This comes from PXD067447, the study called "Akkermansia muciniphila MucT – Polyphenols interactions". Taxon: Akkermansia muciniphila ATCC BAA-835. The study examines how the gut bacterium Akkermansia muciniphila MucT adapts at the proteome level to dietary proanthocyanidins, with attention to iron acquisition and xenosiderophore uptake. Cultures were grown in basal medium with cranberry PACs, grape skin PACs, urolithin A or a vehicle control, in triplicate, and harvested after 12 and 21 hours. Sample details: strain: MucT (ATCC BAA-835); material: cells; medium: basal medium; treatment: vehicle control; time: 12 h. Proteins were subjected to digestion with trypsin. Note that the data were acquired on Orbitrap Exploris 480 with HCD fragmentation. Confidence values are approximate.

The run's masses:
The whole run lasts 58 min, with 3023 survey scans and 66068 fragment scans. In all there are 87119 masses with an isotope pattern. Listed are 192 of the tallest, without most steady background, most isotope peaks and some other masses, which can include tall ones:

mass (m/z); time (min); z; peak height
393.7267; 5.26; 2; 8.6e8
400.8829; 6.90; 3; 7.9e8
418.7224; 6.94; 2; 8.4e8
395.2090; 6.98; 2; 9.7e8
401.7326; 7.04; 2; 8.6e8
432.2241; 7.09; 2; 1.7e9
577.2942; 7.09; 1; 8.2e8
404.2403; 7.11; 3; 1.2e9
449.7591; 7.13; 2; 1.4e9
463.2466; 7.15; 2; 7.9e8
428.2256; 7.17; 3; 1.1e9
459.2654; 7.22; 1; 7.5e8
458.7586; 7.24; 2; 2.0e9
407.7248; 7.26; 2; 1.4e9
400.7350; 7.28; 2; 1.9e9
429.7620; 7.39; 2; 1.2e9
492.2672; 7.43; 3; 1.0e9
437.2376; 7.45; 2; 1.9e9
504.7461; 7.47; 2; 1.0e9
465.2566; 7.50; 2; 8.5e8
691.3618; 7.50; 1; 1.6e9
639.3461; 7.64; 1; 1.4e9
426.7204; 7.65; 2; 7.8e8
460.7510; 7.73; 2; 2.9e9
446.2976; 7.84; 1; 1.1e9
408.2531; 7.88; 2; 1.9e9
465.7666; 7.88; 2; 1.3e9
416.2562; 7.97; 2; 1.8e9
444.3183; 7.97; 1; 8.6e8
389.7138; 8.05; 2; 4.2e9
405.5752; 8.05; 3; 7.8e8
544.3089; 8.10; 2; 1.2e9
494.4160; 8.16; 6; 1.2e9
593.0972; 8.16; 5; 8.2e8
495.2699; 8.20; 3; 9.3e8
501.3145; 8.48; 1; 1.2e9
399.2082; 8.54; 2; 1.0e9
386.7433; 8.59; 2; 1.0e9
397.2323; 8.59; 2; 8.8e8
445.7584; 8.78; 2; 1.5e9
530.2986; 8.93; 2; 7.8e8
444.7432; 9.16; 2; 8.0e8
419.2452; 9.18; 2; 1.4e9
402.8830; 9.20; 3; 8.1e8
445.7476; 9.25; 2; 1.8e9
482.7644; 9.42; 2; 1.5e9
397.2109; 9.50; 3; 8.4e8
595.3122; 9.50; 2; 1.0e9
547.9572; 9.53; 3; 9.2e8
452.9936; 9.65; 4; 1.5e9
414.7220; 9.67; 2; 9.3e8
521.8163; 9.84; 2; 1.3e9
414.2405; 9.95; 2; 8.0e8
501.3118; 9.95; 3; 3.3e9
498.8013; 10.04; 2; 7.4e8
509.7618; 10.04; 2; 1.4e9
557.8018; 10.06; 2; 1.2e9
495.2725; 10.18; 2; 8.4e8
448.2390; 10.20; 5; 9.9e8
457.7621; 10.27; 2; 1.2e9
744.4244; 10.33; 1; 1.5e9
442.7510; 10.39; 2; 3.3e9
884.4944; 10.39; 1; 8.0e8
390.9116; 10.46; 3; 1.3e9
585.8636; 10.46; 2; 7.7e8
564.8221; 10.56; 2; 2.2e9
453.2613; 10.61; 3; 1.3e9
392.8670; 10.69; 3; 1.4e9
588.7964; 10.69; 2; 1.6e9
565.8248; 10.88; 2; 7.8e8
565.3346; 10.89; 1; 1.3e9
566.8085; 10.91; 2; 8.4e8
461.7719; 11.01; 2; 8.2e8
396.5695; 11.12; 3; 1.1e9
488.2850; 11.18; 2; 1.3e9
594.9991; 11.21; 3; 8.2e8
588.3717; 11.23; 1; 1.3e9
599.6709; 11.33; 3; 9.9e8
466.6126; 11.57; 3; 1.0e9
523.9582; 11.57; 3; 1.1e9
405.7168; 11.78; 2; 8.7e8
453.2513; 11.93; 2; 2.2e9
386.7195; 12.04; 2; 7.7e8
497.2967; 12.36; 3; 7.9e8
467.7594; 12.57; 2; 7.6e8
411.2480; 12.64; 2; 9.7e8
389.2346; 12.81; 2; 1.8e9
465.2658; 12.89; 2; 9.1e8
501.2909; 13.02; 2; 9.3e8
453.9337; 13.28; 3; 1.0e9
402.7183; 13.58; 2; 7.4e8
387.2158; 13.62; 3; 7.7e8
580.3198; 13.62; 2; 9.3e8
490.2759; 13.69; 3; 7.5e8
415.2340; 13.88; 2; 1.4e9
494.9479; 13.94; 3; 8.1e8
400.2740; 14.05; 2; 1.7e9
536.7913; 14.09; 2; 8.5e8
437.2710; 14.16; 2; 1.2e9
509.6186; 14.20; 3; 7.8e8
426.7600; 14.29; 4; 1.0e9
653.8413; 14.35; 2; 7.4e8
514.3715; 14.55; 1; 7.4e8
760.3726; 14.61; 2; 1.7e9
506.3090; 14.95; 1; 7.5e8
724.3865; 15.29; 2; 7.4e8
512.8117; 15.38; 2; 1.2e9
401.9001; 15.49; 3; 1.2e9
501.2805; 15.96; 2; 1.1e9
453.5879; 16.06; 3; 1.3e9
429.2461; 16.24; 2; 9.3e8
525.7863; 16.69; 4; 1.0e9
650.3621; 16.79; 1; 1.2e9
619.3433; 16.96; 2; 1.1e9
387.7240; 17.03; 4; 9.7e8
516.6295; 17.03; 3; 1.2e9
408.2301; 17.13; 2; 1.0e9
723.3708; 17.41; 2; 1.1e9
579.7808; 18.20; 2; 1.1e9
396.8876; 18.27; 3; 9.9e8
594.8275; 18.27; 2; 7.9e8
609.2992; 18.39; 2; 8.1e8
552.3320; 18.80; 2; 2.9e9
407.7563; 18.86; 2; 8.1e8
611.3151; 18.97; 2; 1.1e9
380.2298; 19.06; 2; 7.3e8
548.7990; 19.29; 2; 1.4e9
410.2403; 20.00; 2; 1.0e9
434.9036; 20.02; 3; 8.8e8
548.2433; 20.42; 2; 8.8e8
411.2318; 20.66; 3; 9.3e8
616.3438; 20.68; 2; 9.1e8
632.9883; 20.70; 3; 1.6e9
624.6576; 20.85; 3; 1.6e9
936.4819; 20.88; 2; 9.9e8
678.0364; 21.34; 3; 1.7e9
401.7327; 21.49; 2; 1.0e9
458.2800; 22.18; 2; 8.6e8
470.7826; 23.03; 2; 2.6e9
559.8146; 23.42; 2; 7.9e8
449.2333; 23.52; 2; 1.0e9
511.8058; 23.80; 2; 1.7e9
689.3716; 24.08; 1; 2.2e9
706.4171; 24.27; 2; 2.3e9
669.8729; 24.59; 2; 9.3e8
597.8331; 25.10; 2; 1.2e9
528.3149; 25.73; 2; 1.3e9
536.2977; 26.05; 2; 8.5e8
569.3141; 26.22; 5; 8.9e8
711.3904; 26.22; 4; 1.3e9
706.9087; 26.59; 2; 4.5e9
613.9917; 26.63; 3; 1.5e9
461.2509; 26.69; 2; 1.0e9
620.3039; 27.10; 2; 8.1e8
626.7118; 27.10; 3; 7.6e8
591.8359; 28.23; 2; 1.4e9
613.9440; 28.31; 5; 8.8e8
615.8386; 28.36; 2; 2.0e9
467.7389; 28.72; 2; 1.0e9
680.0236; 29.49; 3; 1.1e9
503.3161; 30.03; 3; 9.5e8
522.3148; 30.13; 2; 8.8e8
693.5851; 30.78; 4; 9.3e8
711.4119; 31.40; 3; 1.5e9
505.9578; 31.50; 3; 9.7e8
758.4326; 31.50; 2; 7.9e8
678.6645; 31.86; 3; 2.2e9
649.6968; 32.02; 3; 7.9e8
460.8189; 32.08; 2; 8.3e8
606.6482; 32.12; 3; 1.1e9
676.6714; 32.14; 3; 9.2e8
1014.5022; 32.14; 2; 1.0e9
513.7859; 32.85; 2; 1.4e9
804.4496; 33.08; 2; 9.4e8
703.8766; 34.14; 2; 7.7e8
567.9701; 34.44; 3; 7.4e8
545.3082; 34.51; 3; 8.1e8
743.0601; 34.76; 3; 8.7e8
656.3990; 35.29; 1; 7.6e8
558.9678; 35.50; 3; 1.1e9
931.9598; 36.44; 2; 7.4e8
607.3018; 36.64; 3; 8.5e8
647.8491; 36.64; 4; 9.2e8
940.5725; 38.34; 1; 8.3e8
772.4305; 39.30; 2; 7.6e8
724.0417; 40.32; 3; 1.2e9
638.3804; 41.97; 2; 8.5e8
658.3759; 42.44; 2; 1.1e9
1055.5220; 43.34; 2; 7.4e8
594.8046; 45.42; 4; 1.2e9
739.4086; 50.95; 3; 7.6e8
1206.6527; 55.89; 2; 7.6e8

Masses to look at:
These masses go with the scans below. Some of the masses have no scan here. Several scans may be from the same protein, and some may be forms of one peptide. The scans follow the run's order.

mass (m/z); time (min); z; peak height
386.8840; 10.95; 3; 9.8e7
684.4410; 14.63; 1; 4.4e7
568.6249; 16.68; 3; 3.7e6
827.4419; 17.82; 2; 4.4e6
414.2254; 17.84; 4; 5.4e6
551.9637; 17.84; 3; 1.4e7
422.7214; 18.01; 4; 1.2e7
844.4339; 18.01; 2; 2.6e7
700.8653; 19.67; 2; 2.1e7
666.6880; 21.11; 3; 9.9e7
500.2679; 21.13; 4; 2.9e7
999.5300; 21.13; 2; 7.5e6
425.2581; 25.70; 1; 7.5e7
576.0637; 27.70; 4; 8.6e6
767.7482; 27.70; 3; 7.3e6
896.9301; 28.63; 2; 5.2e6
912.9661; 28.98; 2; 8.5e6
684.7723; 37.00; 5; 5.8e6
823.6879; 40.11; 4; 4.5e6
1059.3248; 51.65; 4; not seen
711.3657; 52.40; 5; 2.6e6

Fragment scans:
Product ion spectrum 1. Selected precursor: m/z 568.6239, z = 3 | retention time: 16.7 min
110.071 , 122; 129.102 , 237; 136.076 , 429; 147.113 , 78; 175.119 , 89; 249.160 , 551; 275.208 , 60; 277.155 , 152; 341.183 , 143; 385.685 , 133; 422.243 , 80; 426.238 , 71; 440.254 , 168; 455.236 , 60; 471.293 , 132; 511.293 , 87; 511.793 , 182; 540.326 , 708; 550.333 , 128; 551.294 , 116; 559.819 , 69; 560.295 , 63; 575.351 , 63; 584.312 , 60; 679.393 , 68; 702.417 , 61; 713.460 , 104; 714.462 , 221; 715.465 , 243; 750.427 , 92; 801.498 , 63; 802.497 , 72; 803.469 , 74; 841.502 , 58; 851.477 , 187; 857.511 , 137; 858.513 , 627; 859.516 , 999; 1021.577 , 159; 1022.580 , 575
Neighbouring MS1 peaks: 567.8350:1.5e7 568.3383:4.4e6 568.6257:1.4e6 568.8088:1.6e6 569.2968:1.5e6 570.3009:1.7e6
Annotated peaks: y1 +K (147.113); y7 (702.417); y8 +T (803.469); b6 2+ (385.685); y1-H2O (129.102); H immonium (110.071)
Candidate: M[Oxidation]RHSLEMTTAIQAAK 0.80; or MRHSLEM[Oxidation]TTAIQAAK 0.05
Same sequence; the site is what is uncertain.
Protein: Inositol-1-monophosphatase (Amuc_1242, B2URI2)

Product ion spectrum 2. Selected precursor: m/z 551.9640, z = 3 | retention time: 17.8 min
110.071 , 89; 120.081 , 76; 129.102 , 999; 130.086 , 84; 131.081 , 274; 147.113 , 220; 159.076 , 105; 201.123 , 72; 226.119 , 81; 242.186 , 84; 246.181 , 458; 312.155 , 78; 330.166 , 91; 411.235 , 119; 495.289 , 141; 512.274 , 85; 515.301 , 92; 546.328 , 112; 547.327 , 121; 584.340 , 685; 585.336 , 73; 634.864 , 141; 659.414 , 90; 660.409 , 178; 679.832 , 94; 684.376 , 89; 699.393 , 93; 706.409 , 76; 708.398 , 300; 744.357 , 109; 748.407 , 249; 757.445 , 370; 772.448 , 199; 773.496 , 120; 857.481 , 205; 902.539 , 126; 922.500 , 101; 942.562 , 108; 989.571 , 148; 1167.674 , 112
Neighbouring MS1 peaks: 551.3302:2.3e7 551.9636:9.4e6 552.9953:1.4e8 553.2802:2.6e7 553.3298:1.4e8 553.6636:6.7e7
Annotated peaks: y1 +K (147.113); y10 2+ (684.376); y12 2+ +GA (748.407); b2 +SA (159.076); y1-H2O (129.102); y1-NH3 (130.086); a2 (131.081); H immonium (110.071); F immonium (120.081)
Candidate: SAGAFLKKHFYEQK 0.60
Protein: Inositol-1-monophosphatase (Amuc_1242, B2URI2), if the peptide is right

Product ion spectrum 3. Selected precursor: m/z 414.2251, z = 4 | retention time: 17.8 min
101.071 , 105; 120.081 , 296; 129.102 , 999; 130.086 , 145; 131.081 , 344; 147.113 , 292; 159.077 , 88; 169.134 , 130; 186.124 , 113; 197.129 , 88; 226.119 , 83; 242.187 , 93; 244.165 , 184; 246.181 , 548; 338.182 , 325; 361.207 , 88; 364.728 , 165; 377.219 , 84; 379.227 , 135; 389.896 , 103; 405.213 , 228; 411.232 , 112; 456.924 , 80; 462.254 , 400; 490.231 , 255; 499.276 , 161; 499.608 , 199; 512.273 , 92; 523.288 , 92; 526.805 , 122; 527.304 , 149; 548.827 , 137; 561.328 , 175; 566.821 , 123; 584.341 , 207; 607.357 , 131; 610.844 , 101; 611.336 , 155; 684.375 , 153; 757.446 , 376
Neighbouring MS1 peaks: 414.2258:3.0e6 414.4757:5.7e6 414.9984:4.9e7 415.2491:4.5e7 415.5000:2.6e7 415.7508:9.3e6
Annotated peaks: y1 +K (147.113); y9 2+ (610.844); y10 2+ +F (684.375); y12 3+ +GA (499.276); b2 +SA (159.077); y1-H2O (129.102); y1-NH3 (130.086); b9-NH3 2+ (462.254); a2 (131.081); Q immonium (101.071); F immonium (120.081); y12 3+ M+1 (499.608)
Candidate: SAGAFLKKHFYEQK 0.90
Protein: Inositol-1-monophosphatase (Amuc_1242, B2URI2)

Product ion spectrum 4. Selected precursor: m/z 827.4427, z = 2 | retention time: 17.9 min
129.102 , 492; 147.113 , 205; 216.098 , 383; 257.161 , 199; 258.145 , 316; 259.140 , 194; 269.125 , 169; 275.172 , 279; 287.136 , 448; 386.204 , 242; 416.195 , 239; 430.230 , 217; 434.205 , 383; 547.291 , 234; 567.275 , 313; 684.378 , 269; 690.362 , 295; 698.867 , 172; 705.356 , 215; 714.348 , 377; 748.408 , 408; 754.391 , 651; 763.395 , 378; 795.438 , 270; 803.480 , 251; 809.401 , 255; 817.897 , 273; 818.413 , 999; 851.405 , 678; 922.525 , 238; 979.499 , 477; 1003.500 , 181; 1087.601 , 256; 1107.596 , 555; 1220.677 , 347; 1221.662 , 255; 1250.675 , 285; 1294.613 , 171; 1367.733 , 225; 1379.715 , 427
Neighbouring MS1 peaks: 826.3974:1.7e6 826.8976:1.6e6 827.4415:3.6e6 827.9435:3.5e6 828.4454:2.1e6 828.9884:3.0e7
Annotated peaks: y1 +K (147.113); y2 +Q (275.172); y4 +YE (567.275); y5 +F (714.348); y6 +H (851.405); y7 +K (979.499); y8 +K (1107.596); y9 +L (1220.677); y10 2+ +F (684.378); y12 2+ +GA (748.408); b3 +SAG (216.098); b4 +A (287.136); b5 +F (434.205); b6 +L (547.291); b8 +KK (803.480); b10 +HF (1087.601); b11 +Y (1250.675); b12 +E (1379.715); b12 2+ (690.362); b13 2+ +Q (754.391); y1-H2O (129.102); y2-H2O (257.161); y2-NH3 (258.145); y3-H2O (386.204); b4-H2O (269.125); b5-H2O (416.195); b9-H2O (922.525); a4 (259.140)
Candidate: SAGAFLKKHFYEQK 0.99
Protein: Inositol-1-monophosphatase (Amuc_1242, B2URI2)

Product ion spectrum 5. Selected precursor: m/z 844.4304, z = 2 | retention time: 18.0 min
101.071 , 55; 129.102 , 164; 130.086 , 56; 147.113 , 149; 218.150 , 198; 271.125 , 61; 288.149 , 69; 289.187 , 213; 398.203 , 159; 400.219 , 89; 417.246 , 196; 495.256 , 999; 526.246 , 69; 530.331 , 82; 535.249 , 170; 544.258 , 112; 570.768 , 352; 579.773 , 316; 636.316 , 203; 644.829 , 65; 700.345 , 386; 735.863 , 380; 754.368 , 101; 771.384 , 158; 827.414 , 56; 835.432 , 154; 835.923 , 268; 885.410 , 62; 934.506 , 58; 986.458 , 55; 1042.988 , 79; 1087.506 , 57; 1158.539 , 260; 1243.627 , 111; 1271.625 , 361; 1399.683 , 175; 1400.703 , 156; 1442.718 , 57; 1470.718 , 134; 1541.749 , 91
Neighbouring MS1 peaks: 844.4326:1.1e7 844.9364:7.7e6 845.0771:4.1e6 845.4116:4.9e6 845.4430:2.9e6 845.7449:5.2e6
Annotated peaks: y1 +K (147.113); y2 +A (218.150); y3 +A (289.187); y4 +Q (417.246); y5 +I (530.331); y9 (934.506); b2 +MR (288.149); b6 (754.368); b7 +M (885.410); b8 +T (986.458); b9 +T (1087.506); b9 2+ (544.258); b10 +A (1158.539); b10 2+ (579.773); b11 +I (1271.625); b11 2+ (636.316); b12 +Q (1399.683); b12 2+ (700.345); b13 +A (1470.718); b13 2+ (735.863); b14 +A (1541.749); b14 2+ (771.384); y1-H2O (129.102); y1-NH3 (130.086); y4-NH3 (400.219); b2-NH3 (271.125); b9-H2O 2+ (535.249); b10-H2O 2+ (570.768); a11 (1243.627); a13 (1442.718); prec-H2O 2+ (835.432); prec-NH3 2+ (835.923); Q immonium (101.071)
Candidate: MRHSLEMTTAIQAAK 0.90
Protein: Inositol-1-monophosphatase (Amuc_1242, B2URI2)

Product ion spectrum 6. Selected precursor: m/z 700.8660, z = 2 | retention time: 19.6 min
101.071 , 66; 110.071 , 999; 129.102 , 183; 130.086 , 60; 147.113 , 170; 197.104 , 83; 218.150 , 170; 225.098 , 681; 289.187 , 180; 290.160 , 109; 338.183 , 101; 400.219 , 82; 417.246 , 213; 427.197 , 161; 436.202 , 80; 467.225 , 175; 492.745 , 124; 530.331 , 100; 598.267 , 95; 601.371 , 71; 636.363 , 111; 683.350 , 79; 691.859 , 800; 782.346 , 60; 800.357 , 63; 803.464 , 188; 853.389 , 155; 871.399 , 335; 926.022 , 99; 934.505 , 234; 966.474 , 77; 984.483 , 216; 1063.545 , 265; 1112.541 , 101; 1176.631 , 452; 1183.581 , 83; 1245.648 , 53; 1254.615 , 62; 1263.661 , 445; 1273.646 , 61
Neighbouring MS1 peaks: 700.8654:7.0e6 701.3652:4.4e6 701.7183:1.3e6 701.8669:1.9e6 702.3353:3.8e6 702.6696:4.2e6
Relative to scan 5, this peptide measures about 287.13 Da lighter. The peaks in common include that scan's y1, y2, y3, y4, y5 and y9. Shifted by that mass, divided by the ion's charge: that scan's b7 to 598.267 (b5 here), b10 to 871.399 (b8 here), b10 2+ to 436.202 (b8 2+ here), b11 to 984.483 (b9 here), b11 2+ to 492.745 (b9 2+ here).
Annotated peaks: y1 +K (147.113); y2 +A (218.150); y3 +A (289.187); y4 +Q (417.246); y5 +I (530.331); y6 +A (601.371); y8 +TT (803.464); y9 +M (934.505); y10 +E (1063.545); y11 +L (1176.631); y12 +S (1263.661); b2 +HS (225.098); b3 +L (338.183); b4 +E (467.225); b5 +M (598.267); b7 +TT (800.357); b8 +A (871.399); b8 2+ (436.202); b9 +I (984.483); b9 2+ (492.745); b10 +Q (1112.541); b11 +A (1183.581); b12 +A (1254.615); y1-H2O (129.102); y1-NH3 (130.086); y4-NH3 (400.219); y12-H2O (1245.648); b7-H2O (782.346); b8-H2O (853.389); b8-H2O 2+ (427.197); b9-H2O (966.474); a2 (197.104); prec-H2O 2+ (691.859); Q immonium (101.071); H immonium (110.071)
Candidate: HSLEMTTAIQAAK 0.99
Protein: Inositol-1-monophosphatase (Amuc_1242, B2URI2)

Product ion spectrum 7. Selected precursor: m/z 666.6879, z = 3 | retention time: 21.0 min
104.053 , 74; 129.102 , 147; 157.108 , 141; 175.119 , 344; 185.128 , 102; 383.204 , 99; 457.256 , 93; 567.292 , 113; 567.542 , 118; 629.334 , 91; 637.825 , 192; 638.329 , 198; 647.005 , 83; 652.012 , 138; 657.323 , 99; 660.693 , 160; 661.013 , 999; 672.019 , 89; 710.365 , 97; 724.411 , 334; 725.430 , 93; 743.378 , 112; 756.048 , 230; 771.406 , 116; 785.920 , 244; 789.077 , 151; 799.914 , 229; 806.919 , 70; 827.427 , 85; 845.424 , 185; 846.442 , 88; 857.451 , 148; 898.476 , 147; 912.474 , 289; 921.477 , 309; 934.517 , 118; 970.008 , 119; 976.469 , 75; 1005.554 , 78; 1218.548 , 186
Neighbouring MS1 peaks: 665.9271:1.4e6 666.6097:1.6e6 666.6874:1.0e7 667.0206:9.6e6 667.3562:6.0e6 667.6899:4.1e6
Annotated peaks: y1 +R (175.119); y6 (724.411); y14 2+ (771.406); y15 2+ +A (806.919); y16 2+ +T (857.451); y17 2+ +Q (921.477); b4 (457.256); b8 (845.424); b9 +M (976.469); b12 2+ +AAR (637.825); b14 2+ +PN (743.378); b15 2+ +L (799.914); b17 2+ +PQ (912.474); y1-H2O (157.108); y3-NH3 (383.204); y8-NH3 (934.517); y9-NH3 (1005.554); b8-H2O (827.427); prec-H2O 3+ (660.693); prec-NH3 3+ (661.013); M immonium (104.053); b12 2+ M+1 (638.329)
Candidate: RQTAPFSGMAARPNLPQR 0.99
Protein: PDZ/DHR/GLGF domain protein (Amuc_1844, B2UN50)

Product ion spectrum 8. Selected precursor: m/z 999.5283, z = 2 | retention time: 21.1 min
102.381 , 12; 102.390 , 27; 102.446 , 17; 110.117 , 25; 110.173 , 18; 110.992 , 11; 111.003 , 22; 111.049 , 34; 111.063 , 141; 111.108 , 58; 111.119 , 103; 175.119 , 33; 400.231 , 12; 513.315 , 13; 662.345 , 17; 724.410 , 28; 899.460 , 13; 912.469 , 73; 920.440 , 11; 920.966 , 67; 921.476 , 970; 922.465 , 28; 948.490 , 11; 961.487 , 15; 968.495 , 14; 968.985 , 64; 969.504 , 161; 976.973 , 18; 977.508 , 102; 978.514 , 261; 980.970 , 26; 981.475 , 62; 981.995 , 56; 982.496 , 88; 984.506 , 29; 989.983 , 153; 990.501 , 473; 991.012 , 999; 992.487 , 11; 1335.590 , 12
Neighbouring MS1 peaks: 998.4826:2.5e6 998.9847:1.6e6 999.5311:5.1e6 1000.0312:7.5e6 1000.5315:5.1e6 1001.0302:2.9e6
The same neutral mass as scan 7, at another charge and at about the same time. The peaks in common include scan 7's b17 2+, y1, y6 and y17 2+.
Annotated peaks: y1 +R (175.119); y3 +PQ (400.231); y4 +L (513.315); y6 +PN (724.410); y17 2+ (921.476); b17 2+ (912.469); prec-NH3 2+ (991.012)
Candidate: RQTAPFSGMAARPNLPQR 0.90
Protein: PDZ/DHR/GLGF domain protein (Amuc_1844, B2UN50)

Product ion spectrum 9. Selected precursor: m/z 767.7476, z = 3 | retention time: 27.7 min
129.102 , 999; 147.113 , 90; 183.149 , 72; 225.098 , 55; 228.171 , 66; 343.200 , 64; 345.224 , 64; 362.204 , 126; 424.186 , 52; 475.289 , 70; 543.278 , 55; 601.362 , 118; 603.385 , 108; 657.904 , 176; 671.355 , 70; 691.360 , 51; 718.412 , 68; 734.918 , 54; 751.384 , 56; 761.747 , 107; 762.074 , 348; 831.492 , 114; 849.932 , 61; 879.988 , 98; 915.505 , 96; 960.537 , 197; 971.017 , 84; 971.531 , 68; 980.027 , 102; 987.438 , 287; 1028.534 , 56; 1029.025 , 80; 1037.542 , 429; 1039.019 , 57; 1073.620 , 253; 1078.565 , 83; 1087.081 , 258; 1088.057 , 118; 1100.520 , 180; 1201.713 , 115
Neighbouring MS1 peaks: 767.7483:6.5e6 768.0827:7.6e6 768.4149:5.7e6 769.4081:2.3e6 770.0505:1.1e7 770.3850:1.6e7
Annotated peaks: y1 +K (147.113); y3 +SQ (362.204); y4 +L (475.289); y5 +K (603.385); y6 +D (718.412); y7 +L (831.492); y8 +E (960.537); y9 +L (1073.620); y10 +K (1201.713); y10 2+ (601.362); y11 2+ +I (657.904); y15 2+ (879.988); y16 2+ +A (915.505); y17 2+ +E (980.027); y18 2+ +D (1037.542); y19 2+ +V (1087.081); b2 +KV (228.171); b3 +D (343.200); b5 +EA (543.278); b9 (987.438); b10 +I (1100.520); b12 2+ +KL (671.355); b15 2+ +ELD (849.932); y1-H2O (129.102); y17-H2O 2+ (971.017); y18-H2O 2+ (1028.534); y18-NH3 2+ (1029.025); y19-NH3 2+ (1078.565); prec-H2O 3+ (761.747); prec-NH3 3+ (762.074)
Candidate: KVDEASQNDIKLELDKLSQK 0.99
Protein: Inositol-1-monophosphatase (Amuc_1242, B2URI2)

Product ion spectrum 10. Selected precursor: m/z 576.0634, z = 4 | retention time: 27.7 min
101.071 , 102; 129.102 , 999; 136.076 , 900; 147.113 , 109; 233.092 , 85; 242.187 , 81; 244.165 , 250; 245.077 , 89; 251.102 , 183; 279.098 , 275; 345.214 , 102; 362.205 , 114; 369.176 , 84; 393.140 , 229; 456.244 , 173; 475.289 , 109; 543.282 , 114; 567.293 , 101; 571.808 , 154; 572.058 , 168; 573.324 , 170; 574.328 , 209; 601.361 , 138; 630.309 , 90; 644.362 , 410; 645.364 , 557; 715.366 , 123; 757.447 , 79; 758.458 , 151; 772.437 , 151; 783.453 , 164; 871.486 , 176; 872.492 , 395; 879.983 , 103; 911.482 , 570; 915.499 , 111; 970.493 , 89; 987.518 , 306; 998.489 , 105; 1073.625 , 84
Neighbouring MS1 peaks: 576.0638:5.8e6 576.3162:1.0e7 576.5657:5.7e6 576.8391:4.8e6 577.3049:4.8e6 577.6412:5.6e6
Same neutral mass as scan 9, at another charge and at about the same time. Shared peaks include that scan's b5, y1, y3, y4, y9, y10 2+, y15 2+ and y16 2+.
Annotated peaks: y1 +K (147.113); y3 +SQ (362.205); y4 +L (475.289); y9 (1073.625); y10 2+ +K (601.361); y13 2+ +NDI (772.437); y15 2+ +SQ (879.983); y16 2+ +A (915.499); b5 (543.282); b6 +S (630.309); y1-H2O (129.102); prec-NH3 4+ (571.808); Q immonium (101.071); prec-NH3 4+ M+1 (572.058)
Candidate: KVDEASQNDIKLELDKLSQK 0.90
Protein: Inositol-1-monophosphatase (Amuc_1242, B2URI2)

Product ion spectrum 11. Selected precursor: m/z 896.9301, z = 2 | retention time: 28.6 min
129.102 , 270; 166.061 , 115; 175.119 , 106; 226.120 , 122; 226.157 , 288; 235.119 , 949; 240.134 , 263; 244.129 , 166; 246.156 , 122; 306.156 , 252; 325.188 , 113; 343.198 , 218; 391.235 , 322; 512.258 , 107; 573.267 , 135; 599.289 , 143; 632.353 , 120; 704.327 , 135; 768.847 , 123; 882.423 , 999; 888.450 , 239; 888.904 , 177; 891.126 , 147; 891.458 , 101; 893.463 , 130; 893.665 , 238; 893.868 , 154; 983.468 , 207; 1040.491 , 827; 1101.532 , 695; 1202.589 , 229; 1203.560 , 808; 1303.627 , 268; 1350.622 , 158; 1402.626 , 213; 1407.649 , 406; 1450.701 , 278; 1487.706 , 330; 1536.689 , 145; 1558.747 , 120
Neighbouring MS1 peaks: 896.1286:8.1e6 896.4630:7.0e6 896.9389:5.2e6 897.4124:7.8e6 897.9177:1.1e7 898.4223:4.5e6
Annotated peaks: y3 +PKF (391.235); y13 (1487.706); y14 +A (1558.747); b2 +PH (235.119); b3 +A (306.156); b13 (1402.626)
Candidate: PHAPENEDDIGNLPKF 0.60
Protein: Prepilin-type N-terminal cleavage/methylation domain-containing protein (Amuc_1583, B2ULL6), if the peptide is right

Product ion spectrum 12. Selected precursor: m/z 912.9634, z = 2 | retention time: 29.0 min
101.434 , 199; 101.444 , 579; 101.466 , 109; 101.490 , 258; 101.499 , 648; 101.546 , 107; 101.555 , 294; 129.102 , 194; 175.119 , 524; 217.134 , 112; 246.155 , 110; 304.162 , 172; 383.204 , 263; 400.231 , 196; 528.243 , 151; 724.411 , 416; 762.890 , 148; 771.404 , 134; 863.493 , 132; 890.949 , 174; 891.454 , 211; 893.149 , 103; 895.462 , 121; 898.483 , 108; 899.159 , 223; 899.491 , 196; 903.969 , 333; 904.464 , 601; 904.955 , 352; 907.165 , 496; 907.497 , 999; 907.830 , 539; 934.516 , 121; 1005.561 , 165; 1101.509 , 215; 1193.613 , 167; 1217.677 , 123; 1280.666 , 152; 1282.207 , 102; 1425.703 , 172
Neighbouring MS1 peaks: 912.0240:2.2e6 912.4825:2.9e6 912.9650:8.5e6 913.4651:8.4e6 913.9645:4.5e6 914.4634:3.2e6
Compared with scan 7, this peptide measures about 173.13 Da lighter. The peaks in common include scan 7's y1, y6 and y14 2+.
Annotated peaks: y1 +R (175.119); y3 +PQ (400.231); y6 +PNL (724.411); y14 2+ (771.404); b5 (528.243); b11 (1101.509); b14 +PNL (1425.703); y3-NH3 (383.204); y7-NH3 (863.493); y8-NH3 (934.516); y9-NH3 (1005.561); y11-NH3 (1193.613); y14-NH3 2+ (762.890)
Candidate: [Gln->pyro-Glu]-QTAPFSGMAARPNLPQR 0.90
Protein: PDZ/DHR/GLGF domain protein (Amuc_1844, B2UN50)

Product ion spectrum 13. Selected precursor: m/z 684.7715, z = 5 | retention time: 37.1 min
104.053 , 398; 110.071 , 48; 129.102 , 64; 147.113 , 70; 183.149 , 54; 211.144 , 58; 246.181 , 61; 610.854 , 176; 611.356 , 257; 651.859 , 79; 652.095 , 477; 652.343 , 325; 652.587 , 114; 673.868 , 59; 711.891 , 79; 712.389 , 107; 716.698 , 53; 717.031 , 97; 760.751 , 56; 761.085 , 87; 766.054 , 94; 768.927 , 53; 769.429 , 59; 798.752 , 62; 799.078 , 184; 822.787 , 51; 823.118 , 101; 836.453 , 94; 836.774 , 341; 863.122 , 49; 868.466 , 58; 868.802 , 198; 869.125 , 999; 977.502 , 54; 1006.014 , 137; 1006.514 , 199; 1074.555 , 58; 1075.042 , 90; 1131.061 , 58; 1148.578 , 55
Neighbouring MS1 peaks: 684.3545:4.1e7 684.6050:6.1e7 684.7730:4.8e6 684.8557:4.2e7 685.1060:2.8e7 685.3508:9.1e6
Annotated peaks: y1 +K (147.113); y12 2+ (711.891); y20 3+ (760.751); y22 3+ +SV (822.787); y1-H2O (129.102); y12 2+ M+1 (712.389); y20 3+ M+1 (761.085); y22 3+ M+1 (823.118)
Candidate: LGDVSLSGPQSVTEALSEKVPGDRITAVFYRK 0.60
Protein: PDZ/DHR/GLGF domain protein (Amuc_1844, B2UN50), if the peptide is right

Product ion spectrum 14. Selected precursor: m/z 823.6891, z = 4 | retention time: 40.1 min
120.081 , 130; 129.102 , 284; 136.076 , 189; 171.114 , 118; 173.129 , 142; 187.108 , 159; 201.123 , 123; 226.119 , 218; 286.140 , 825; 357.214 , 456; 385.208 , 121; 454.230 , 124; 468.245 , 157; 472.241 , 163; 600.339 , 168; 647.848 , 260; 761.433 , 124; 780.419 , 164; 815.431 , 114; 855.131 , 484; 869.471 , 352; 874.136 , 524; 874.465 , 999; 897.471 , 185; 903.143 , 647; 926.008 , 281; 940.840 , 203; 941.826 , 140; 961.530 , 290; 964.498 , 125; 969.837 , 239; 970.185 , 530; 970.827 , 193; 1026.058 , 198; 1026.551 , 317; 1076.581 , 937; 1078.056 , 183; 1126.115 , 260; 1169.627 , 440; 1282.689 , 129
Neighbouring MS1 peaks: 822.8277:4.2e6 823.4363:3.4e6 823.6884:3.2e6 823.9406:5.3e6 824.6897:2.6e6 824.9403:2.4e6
Annotated peaks: y7 (869.471); y11 2+ (647.848); y13 2+ +KV (761.433); y16 2+ +LSE (926.008); y17 2+ +A (961.530); y18 2+ +E (1026.058); y20 2+ +VT (1126.115); y21 2+ +S (1169.627); y23 3+ +PQ (855.131); y24 3+ +G (874.136); y25 3+ +S (903.143); y26 3+ +L (940.840); y27 3+ +S (969.837); b2 +LG (171.114); b3 +D (286.140); b4 +V (385.208); b5 +S (472.241); b22 2+ (1076.581); b5-H2O (454.230); a4 (357.214); int. SL-CO (173.129); int. VS (187.108); int. SL (201.123); int. PQ (226.119); F immonium (120.081); Y immonium (136.076); y24 3+ M+1 (874.465); y18 2+ M+1 (1026.551)
Candidate: LGDVSLSGPQSVTEALSEKVPGDRITAVFYR 0.99
Protein: PDZ/DHR/GLGF domain protein (Amuc_1844, B2UN50)

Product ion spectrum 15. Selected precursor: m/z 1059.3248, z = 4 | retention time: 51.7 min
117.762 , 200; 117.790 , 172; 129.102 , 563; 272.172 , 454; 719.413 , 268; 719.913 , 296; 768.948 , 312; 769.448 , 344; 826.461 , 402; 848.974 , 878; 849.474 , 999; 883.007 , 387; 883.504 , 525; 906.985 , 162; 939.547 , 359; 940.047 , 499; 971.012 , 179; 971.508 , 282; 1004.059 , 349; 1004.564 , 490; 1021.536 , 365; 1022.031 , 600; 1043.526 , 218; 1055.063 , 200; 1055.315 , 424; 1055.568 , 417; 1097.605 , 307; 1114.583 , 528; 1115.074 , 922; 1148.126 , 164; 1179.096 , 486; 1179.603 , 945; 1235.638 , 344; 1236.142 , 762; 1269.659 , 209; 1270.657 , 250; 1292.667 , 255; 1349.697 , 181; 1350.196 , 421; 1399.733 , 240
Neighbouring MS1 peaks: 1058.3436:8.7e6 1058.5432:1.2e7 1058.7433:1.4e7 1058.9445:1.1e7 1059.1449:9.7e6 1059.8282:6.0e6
Annotated peaks: no ion series assigned
Candidate: no peptide assigned

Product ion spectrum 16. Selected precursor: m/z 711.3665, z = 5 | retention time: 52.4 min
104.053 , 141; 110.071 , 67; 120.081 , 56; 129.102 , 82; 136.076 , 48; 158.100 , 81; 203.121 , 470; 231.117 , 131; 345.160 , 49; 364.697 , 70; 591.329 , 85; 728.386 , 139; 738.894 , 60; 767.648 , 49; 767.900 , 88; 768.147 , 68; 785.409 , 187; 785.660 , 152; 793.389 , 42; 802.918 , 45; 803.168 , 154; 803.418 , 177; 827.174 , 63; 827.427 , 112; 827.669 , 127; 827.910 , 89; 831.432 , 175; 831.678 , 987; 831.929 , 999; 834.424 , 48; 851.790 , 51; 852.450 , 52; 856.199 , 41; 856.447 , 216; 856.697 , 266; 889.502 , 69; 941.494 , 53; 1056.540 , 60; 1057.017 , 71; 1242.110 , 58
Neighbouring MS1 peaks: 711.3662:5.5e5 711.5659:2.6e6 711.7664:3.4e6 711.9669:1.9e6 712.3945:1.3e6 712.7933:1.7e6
Annotated peaks: y5 (591.329); y6 +H (728.386); y6 2+ (364.697); b2 +MV (231.117); b3 +N (345.160); a2 (203.121); M immonium (104.053); H immonium (110.071)
Candidate: MVNAADLIGREVESLRQESNELEQIHMALTR 0.60
Protein: Uncharacterized protein (Amuc_1785, B2UMP7), if the peptide is right

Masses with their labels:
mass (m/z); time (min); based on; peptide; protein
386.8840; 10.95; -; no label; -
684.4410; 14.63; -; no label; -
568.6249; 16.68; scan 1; M[Oxidation]RHSLEMTTAIQAAK (site uncertain); Inositol-1-monophosphatase (B2URI2)
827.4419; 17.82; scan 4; SAGAFLKKHFYEQK; Inositol-1-monophosphatase (B2URI2)
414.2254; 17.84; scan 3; SAGAFLKKHFYEQK; Inositol-1-monophosphatase (B2URI2)
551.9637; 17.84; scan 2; SAGAFLKKHFYEQK (uncertain); Inositol-1-monophosphatase (B2URI2), if the peptide is right
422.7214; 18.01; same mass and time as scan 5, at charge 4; MRHSLEMTTAIQAAK; Inositol-1-monophosphatase (B2URI2)
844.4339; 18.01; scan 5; MRHSLEMTTAIQAAK; Inositol-1-monophosphatase (B2URI2)
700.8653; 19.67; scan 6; HSLEMTTAIQAAK; Inositol-1-monophosphatase (B2URI2)
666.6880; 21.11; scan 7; RQTAPFSGMAARPNLPQR; PDZ/DHR/GLGF domain protein (B2UN50)
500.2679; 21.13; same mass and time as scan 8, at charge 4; RQTAPFSGMAARPNLPQR; PDZ/DHR/GLGF domain protein (B2UN50)
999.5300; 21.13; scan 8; RQTAPFSGMAARPNLPQR; PDZ/DHR/GLGF domain protein (B2UN50)
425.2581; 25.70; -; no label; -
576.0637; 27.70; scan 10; KVDEASQNDIKLELDKLSQK; Inositol-1-monophosphatase (B2URI2)
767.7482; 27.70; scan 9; KVDEASQNDIKLELDKLSQK; Inositol-1-monophosphatase (B2URI2)
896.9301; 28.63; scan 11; PHAPENEDDIGNLPKF (uncertain); Prepilin-type N-terminal cleavage/methylation domain-containing protein (B2ULL6), if the peptide is right
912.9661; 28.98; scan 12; [Gln->pyro-Glu]-QTAPFSGMAARPNLPQR; PDZ/DHR/GLGF domain protein (B2UN50)
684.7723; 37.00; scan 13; LGDVSLSGPQSVTEALSEKVPGDRITAVFYRK (uncertain); PDZ/DHR/GLGF domain protein (B2UN50), if the peptide is right
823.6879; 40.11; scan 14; LGDVSLSGPQSVTEALSEKVPGDRITAVFYR; PDZ/DHR/GLGF domain protein (B2UN50)
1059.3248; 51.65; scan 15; no label; -
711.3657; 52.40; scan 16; MVNAADLIGREVESLRQESNELEQIHMALTR (uncertain); Uncharacterized protein (B2UMP7), if the peptide is right

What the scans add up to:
- Scans 1, 3, 4, 5, 6, 9 and 10: 4 peptides of Inositol-1-monophosphatase (Amuc_1242, B2URI2). These scans cover residues 1-49 of its 254 residues. Scan 2 may belong here too.
- Scans 7, 8, 12 and 14: 3 peptides of PDZ/DHR/GLGF domain protein (Amuc_1844, B2UN50). These scans cover residues 104-134 and 174-191 of its 319 residues. Scan 13 may belong here too.